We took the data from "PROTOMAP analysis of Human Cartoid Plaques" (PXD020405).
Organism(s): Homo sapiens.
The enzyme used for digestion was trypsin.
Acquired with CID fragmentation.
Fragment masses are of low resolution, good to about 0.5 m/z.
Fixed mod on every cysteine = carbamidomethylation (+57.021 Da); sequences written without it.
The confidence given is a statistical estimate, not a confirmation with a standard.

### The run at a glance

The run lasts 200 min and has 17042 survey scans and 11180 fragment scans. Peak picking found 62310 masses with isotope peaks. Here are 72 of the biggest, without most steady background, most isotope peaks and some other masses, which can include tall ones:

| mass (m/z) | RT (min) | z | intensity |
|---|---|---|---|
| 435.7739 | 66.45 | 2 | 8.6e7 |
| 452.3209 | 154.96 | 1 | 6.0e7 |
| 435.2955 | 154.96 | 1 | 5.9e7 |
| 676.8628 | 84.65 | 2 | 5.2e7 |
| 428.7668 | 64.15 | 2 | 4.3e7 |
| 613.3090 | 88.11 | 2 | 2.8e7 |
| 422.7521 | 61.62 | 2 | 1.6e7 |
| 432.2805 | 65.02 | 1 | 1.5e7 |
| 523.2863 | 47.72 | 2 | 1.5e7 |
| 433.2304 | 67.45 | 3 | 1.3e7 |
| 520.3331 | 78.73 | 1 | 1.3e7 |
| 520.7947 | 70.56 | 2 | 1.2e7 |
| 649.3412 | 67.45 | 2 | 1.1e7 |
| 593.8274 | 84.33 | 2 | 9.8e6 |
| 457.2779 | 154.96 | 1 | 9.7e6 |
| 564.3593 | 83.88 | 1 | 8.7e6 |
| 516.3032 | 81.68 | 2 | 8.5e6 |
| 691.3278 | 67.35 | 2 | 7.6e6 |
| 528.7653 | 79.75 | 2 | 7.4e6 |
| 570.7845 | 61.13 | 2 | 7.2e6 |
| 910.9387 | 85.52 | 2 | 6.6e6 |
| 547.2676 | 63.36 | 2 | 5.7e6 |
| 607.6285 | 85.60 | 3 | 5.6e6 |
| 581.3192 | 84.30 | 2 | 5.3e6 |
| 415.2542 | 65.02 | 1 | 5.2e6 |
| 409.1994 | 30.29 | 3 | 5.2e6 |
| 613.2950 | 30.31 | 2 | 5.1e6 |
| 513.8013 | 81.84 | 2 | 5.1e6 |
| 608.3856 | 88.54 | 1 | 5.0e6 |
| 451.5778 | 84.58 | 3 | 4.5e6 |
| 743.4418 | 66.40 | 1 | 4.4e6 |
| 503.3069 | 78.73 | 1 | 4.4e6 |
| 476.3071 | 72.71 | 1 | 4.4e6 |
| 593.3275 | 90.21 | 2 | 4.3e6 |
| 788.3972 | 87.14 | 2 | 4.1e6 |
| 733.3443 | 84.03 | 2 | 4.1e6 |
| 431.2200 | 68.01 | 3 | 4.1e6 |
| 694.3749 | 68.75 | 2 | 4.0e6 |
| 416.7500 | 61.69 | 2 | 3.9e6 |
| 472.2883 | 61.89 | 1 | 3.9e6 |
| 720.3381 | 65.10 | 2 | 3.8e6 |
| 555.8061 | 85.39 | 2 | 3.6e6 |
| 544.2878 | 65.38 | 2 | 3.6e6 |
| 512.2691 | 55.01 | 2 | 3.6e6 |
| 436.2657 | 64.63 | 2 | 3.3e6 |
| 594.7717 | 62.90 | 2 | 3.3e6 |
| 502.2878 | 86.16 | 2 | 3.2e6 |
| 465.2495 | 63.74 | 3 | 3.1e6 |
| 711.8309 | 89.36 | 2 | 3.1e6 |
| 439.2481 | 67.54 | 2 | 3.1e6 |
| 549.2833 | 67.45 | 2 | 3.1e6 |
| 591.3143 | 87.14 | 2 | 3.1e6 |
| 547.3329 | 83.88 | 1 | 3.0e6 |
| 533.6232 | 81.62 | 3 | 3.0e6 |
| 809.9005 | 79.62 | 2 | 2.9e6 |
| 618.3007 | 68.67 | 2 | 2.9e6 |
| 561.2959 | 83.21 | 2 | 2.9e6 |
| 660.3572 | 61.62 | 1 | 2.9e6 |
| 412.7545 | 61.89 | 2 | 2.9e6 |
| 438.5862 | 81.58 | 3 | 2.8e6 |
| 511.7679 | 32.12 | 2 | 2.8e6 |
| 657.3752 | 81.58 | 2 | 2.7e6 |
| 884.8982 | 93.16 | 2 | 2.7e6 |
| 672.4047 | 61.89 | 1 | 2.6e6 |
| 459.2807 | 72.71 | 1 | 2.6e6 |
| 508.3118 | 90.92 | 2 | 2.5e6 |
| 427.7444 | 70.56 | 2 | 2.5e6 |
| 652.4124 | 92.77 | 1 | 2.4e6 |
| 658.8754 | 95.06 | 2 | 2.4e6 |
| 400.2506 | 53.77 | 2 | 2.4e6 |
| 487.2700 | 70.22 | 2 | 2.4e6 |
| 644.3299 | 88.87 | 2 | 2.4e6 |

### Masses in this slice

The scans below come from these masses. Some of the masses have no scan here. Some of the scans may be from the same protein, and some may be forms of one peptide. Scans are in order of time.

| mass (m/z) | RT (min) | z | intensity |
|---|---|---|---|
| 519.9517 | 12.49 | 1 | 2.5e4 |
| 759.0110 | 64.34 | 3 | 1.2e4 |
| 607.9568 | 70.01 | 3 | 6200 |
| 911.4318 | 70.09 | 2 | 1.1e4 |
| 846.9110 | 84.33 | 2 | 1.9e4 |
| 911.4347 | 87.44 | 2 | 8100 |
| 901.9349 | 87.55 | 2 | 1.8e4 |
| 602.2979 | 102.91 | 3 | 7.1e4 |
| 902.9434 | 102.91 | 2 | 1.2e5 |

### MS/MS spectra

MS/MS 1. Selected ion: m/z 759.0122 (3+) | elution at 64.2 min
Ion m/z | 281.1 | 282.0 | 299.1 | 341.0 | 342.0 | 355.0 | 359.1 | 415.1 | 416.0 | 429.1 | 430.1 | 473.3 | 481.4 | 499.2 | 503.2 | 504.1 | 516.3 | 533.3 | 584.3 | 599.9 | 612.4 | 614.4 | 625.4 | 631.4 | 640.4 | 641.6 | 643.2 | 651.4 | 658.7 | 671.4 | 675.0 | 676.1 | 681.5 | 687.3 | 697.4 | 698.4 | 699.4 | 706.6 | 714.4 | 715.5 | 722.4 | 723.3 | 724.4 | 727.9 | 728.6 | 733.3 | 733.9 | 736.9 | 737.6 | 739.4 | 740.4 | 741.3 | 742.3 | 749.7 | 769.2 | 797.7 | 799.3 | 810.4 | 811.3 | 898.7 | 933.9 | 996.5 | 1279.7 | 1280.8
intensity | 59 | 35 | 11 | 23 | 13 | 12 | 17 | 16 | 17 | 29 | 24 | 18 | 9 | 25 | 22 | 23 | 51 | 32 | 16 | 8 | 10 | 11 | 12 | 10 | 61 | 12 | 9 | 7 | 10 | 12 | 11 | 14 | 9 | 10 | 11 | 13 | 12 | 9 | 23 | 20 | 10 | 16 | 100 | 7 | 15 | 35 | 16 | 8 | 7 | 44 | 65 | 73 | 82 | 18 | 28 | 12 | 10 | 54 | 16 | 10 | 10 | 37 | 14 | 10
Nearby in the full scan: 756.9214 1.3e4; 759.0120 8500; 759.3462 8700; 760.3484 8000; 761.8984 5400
Candidates, best first:
  CQHQAQTAAPEGSVAGDSAFSR - 0.90
From: Fibulin-7 (FBLN7, Q53RD9)
Assignments: {"b14-H2O(2+)": 724.4, "y13(2+) or b12(2+)": 640.4, "y8": 810.4, "y7": 739.4, "y10": 996.5, "b14(2+)": 733.3, "b15(2+)": 769.2, "y8 13C": 811.3, "y13 or b12": 1279.7, "y14(2+)": 676.1, "b16(2+)": 797.7, "b5": 625.4, "b13-H2O(2+)": 675.0, "b18(2+)": 898.7, "b12-H2O(2+) or y13-H2O(2+)": 631.4, "b19(2+)": 933.9, "y7-NH3": 722.4}

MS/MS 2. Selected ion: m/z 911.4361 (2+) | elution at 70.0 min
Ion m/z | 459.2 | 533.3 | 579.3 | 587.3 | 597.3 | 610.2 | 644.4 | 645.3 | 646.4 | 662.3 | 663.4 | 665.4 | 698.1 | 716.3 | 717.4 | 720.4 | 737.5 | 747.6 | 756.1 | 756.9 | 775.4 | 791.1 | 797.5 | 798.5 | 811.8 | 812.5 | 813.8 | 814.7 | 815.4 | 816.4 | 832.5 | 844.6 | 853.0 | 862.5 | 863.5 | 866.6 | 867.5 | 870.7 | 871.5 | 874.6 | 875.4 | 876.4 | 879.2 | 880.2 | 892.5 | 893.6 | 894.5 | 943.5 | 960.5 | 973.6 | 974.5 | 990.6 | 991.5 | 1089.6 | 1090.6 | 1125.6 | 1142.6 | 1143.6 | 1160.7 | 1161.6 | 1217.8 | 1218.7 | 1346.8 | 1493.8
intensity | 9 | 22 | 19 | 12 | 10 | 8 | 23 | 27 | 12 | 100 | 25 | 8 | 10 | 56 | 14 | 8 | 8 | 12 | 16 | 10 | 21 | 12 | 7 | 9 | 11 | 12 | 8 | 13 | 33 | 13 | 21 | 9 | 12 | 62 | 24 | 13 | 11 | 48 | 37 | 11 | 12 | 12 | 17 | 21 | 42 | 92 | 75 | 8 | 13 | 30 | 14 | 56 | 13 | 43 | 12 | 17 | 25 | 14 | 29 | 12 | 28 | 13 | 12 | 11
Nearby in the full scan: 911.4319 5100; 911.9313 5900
Candidates, best first:
  QAEM(ox)EGAVQSIQ(deam)GELSK - 0.98
From: Caveolae-associated protein 1 (CAVIN1, Q6NZI2)
Assignments: {"y6": 662.3, "y8": 862.5, "b7-NH3": 716.3, "y9": 990.6, "y10": 1089.6, "b8-NH3": 815.4, "y9-NH3": 973.6, "y11": 1160.7, "y12": 1217.8, "b6-NH3": 645.3, "y6 13C": 663.4, "b11-H2O": 1142.6, "y8 13C": 863.5, "y6-H2O or b6-H2O": 644.4, "y5": 533.3, "b8": 832.5, "y7": 775.4, "b7-NH3 13C": 717.4, "y9-NH3 13C": 974.5, "b8-NH3 13C": 816.4, "y9 13C": 991.5, "y12 13C": 1218.7, "b9": 960.5, "y14(2+)": 747.6, "y10 13C": 1090.6, "y11 13C": 1161.6, "b6-NH3 13C": 646.4, "b5-H2O": 587.3, "y14": 1493.8, "b4-NH3": 459.2, "b9-NH3": 943.5}

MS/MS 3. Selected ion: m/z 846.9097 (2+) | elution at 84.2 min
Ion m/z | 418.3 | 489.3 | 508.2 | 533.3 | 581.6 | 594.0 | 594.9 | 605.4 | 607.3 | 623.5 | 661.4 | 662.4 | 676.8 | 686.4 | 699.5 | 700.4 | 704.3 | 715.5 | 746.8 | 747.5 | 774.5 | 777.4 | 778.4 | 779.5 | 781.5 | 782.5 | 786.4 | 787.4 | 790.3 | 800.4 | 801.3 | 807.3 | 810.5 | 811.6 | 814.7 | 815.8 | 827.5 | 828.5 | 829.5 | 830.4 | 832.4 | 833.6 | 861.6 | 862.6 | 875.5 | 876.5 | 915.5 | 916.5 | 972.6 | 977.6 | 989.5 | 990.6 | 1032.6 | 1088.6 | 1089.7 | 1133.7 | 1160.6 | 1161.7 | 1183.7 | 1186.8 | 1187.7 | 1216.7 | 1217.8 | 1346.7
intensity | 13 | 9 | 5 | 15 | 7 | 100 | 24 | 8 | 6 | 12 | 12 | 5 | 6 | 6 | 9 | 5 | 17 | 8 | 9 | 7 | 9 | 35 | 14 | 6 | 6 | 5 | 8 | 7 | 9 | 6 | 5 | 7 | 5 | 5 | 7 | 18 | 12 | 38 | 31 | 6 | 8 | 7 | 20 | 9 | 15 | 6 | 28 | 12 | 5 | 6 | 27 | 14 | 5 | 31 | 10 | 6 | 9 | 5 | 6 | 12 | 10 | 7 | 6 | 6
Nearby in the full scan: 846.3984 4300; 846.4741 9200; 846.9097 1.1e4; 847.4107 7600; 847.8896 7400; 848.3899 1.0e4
Compared with scan 2, this peptide measures about 129.05 Da lighter. The peaks in common include that scan's y5. Shifted by that mass: that scan's y9 to 861.6 (y8 here), y12 to 1088.6 (y10 here).
Candidates, best first:
  AEM(ox)EGAVQSIQGELSK - 0.99
From: Caveolae-associated protein 1 (CAVIN1, Q6NZI2)
Assignments: {"y10": 1088.6, "y9": 989.5, "y8": 861.6, "b7": 704.3, "y5": 533.3, "y9 13C": 990.6, "y6": 661.4, "y10 13C": 1089.7, "y7": 774.5, "b11": 1160.6, "y8 13C": 862.6, "b8": 832.4, "b6": 605.4, "y12": 1216.7, "b13": 1346.7, "y12 13C": 1217.8, "b7-H2O": 686.4, "y15(2+)": 811.6, "b10": 1032.6, "y9-NH3": 972.6, "y6 13C": 662.4, "b11 13C": 1161.7}

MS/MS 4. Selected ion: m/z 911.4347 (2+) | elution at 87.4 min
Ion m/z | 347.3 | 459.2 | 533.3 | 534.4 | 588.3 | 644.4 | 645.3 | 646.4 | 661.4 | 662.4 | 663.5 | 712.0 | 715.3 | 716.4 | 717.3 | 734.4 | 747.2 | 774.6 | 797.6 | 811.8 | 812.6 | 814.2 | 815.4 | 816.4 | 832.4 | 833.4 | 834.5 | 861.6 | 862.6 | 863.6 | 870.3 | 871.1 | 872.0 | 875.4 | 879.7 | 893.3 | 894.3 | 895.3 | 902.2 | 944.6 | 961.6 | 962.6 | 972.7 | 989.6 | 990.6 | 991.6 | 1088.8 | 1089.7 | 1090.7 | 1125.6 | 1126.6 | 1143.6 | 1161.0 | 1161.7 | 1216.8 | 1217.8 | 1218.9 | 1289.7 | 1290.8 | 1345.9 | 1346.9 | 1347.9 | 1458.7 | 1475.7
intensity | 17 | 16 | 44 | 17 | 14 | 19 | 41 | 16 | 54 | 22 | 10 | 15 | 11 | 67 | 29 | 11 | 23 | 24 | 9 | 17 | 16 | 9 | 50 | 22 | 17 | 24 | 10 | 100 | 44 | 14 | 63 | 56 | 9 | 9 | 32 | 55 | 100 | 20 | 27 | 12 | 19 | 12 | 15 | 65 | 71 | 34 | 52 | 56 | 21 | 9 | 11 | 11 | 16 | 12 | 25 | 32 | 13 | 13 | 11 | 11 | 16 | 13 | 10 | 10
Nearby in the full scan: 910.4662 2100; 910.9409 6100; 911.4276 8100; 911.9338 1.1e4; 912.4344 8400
Relative to scan 3, this peptide measures about 129.05 Da heavier. Shared peaks include scan 3's y5, y6, y7, y8, y9, y10, y12 and y15(2+). Moved by the same mass: scan 3's b6 to 734.4 (b7 here), b7 to 833.4 (b8 here), b8 to 961.6 (b9 here), b10 to 1161.7 (b11 here), b11 to 1289.7 (b12 here).
Candidates, best first:
  Q(deam)AEM(ox)EGAVQSIQGELSK - 0.65
  QAEM(ox)EGAVQ(deam)SIQGELSK - 0.15
Too few site-determining ions to place the modification firmly.
From: Caveolae-associated protein 1 (CAVIN1, Q6NZI2), if the peptide is right
Assignments (top candidate): {"y8": 861.6, "b7-H2O": 716.4, "y9": 989.6, "y6": 661.4, "y10": 1088.8, "b8-H2O": 815.4, "y8 13C": 862.6, "y5": 533.3, "b6-H2O": 645.3, "y12": 1216.8, "b8": 833.4, "y7": 774.6, "y14(2+)": 747.2, "y6 13C": 662.4, "y6-NH3": 644.4, "b9": 961.6, "y15(2+)": 811.8, "y5 13C": 534.4, "y3": 347.3, "b4-H2O": 459.2, "b6-H2O 13C": 646.4, "b5-H2O": 588.3, "b12": 1289.7, "b11": 1161.7, "b9 13C": 962.6, "b12 13C": 1290.8, "y13": 1345.9, "b7": 734.4, "b11-H2O": 1143.6, "b14": 1475.7, "b8 13C": 834.5, "b14-NH3": 1458.7}

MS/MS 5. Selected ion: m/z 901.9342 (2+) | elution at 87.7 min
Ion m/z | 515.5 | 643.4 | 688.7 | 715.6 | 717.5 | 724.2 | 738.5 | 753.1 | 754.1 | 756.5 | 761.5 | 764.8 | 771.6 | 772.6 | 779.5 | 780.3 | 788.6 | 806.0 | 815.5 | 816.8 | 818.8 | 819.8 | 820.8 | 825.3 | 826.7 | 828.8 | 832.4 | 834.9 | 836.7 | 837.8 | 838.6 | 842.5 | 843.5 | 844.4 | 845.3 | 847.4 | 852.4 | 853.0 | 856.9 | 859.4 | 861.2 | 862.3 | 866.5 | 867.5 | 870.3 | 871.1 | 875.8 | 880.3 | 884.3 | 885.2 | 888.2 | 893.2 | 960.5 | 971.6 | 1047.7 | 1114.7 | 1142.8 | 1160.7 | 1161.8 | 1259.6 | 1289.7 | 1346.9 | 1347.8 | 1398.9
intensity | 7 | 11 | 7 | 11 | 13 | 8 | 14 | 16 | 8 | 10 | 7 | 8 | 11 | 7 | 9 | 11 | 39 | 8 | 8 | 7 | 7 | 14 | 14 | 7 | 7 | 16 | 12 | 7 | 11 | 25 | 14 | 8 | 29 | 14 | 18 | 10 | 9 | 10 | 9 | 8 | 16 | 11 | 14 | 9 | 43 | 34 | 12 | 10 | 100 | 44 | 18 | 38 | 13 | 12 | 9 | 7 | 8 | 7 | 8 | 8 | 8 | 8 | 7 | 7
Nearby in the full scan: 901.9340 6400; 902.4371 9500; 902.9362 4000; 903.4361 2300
Candidates, best first:
  QAEM(ox)EGAVQSIQGE(-h2o)LSK - 0.25
  QAEM(ox)EGAVQSIQGELS(-h2o)K - 0.15
Too few site-determining ions to place the modification firmly.
From: Caveolae-associated protein 1 (CAVIN1, Q6NZI2), if the peptide is right
Assignments (top candidate): {"prec-H2O(2+)": 893.2, "y8": 843.5, "y8 13C": 844.4, "b9": 960.5, "y9": 971.6, "b8": 832.4, "y6": 643.4, "y7": 756.5, "b10": 1047.7, "y5": 515.5, "b11": 1160.7, "y8-H2O": 825.3, "y8-NH3": 826.7}

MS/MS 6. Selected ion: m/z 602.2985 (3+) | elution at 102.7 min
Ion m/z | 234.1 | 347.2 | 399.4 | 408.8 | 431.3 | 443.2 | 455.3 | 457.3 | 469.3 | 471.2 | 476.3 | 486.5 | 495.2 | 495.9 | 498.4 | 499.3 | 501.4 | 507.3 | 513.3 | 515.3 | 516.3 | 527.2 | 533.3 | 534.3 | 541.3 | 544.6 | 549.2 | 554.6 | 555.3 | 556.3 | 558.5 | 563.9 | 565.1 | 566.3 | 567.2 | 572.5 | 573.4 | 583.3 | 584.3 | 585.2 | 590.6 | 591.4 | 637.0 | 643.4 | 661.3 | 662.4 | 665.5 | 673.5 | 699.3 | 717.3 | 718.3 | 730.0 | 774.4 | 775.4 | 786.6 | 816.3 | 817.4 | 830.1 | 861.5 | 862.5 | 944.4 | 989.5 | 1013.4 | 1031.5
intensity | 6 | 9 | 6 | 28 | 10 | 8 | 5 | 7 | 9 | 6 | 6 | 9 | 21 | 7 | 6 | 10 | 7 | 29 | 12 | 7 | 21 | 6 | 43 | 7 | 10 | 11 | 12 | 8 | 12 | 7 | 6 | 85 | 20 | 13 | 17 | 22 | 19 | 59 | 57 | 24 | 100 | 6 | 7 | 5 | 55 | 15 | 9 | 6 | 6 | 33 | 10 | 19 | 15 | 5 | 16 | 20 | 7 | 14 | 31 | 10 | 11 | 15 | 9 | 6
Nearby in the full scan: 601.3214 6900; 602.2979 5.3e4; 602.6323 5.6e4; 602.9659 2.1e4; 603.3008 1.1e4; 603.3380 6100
Against scan 3, this peptide measures about 112.07 Da heavier. Shared peaks include that scan's y5, y6, y7, y8 and y9. Shifted by that mass: that scan's b6 to 717.3 (b7 here), b7 to 816.3 (b8 here), b8 to 944.4 (b9 here).
Candidates, best first:
  QAEMEGAVQSIQGELSK - 0.99
From: Caveolae-associated protein 1 (CAVIN1, Q6NZI2)
Assignments: {"b11-H2O(2+)": 563.9, "y6": 661.3, "y5": 533.3, "b7": 717.3, "y8": 861.5, "b10-H2O(2+)": 507.3, "b8(2+)": 408.8, "b10(2+) or y5-NH3": 516.3, "y9(2+)": 495.2, "b8": 816.3, "b14(2+) or y14-H2O(2+)": 730.0, "b15(2+)": 786.6, "y6 13C": 662.4, "y7": 774.4, "y9": 989.5, "b16(2+) or y16-H2O(2+)": 830.1, "b9": 944.4, "y8 13C": 862.5, "y8(2+)": 431.3, "b7 13C": 718.3, "b13(2+)": 665.5, "y3": 347.2, "b10-H2O": 1013.4, "b4-NH3": 443.2, "y5 13C": 534.3, "y5-H2O": 515.3, "b8 13C": 817.4, "y4": 476.3, "b10": 1031.5, "y13(2+)": 673.5, "y2": 234.1, "b7-H2O": 699.3, "y7 13C": 775.4, "y6-H2O": 643.4}

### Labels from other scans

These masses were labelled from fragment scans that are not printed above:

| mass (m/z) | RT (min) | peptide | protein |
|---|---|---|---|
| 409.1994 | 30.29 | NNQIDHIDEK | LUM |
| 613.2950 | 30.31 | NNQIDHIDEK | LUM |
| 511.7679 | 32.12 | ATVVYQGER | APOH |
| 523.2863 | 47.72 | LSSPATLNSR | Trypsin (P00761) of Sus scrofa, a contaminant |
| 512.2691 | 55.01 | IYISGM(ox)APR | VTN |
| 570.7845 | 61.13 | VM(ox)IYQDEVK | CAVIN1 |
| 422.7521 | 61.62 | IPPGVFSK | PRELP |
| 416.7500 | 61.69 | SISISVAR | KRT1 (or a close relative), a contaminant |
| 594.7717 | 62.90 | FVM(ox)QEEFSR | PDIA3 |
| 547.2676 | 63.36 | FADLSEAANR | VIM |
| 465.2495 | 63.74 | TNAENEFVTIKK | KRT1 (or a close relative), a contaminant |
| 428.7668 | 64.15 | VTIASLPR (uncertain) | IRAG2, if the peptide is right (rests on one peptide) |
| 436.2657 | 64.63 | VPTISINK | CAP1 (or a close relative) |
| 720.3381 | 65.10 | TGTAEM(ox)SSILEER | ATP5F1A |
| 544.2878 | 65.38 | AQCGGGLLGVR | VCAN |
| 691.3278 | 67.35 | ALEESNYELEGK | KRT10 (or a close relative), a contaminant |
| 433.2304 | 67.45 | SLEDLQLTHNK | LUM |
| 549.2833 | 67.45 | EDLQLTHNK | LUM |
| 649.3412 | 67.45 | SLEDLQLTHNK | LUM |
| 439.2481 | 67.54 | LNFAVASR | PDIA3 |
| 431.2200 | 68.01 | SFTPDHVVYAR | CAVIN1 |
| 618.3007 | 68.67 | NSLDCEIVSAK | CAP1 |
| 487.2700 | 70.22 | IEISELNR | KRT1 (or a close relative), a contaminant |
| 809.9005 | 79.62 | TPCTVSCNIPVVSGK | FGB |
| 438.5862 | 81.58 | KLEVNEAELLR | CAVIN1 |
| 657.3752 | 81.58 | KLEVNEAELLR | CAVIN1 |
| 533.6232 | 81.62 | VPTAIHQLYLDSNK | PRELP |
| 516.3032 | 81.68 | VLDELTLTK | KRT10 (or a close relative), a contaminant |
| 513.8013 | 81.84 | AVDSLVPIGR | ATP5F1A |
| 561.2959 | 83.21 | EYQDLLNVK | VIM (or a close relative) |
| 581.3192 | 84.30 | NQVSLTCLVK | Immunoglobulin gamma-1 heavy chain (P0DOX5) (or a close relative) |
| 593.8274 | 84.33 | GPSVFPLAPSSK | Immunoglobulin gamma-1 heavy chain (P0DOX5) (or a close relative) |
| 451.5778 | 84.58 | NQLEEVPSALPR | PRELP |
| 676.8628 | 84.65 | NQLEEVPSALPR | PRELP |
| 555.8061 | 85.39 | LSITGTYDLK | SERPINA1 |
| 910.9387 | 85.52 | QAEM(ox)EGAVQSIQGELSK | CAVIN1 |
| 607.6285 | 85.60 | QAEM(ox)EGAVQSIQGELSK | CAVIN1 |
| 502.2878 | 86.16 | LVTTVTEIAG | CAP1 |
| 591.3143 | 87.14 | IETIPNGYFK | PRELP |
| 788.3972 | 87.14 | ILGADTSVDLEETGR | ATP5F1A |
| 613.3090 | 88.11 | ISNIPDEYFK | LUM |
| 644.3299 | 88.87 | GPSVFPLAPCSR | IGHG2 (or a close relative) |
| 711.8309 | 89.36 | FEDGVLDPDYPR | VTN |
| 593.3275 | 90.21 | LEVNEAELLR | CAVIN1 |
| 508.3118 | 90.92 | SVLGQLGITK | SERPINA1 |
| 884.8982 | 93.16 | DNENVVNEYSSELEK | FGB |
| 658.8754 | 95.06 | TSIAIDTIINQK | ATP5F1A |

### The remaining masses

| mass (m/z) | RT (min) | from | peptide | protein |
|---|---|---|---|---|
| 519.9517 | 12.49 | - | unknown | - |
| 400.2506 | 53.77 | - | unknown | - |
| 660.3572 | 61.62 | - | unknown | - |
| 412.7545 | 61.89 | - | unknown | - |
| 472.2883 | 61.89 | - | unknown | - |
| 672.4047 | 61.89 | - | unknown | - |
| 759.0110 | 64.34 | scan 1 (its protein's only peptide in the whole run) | CQHQAQTAAPEGSVAGDSAFSR | FBLN7 (rests on one peptide) |
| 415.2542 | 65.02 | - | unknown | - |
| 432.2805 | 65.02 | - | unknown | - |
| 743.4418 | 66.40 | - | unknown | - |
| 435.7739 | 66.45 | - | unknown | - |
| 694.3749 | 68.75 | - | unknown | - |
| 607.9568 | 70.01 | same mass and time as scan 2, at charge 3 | QAEM(ox)EGAVQSIQ(deam)GELSK | CAVIN1 |
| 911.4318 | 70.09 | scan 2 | QAEM(ox)EGAVQSIQ(deam)GELSK | CAVIN1 |
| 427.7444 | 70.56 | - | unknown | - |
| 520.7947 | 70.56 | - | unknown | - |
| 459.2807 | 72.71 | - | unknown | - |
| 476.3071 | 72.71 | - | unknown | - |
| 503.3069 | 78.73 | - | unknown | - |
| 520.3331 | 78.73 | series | likely an ethoxylated polymer, one of a series 44.026 Da apart in neutral mass | - |
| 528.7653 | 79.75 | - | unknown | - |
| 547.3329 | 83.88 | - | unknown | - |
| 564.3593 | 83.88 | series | likely an ethoxylated polymer, one of a series 44.026 Da apart in neutral mass | - |
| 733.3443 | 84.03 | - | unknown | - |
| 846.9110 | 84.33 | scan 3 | AEM(ox)EGAVQSIQGELSK | CAVIN1 |
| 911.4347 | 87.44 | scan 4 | Q(deam)AEM(ox)EGAVQSIQGELSK (uncertain) | CAVIN1, if the peptide is right |
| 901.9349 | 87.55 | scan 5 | QAEM(ox)EGAVQSIQGE(-h2o)LSK (only a guess) | CAVIN1, if the peptide is right |
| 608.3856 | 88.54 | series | likely an ethoxylated polymer, one of a series 44.026 Da apart in neutral mass | - |
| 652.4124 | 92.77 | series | likely an ethoxylated polymer, one of a series 44.026 Da apart in neutral mass | - |
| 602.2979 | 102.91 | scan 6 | QAEMEGAVQSIQGELSK | CAVIN1 |
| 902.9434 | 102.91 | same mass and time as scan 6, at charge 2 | QAEMEGAVQSIQGELSK | CAVIN1 |
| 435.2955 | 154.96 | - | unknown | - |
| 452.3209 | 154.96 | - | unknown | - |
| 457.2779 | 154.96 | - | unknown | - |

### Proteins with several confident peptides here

- Scans 2, 3 and 6: 2 peptides of Caveolae-associated protein 1 (CAVIN1, Q6NZI2). These scans cover residues 79-95 of its 390 residues. Scans 4 and 5 may belong here too.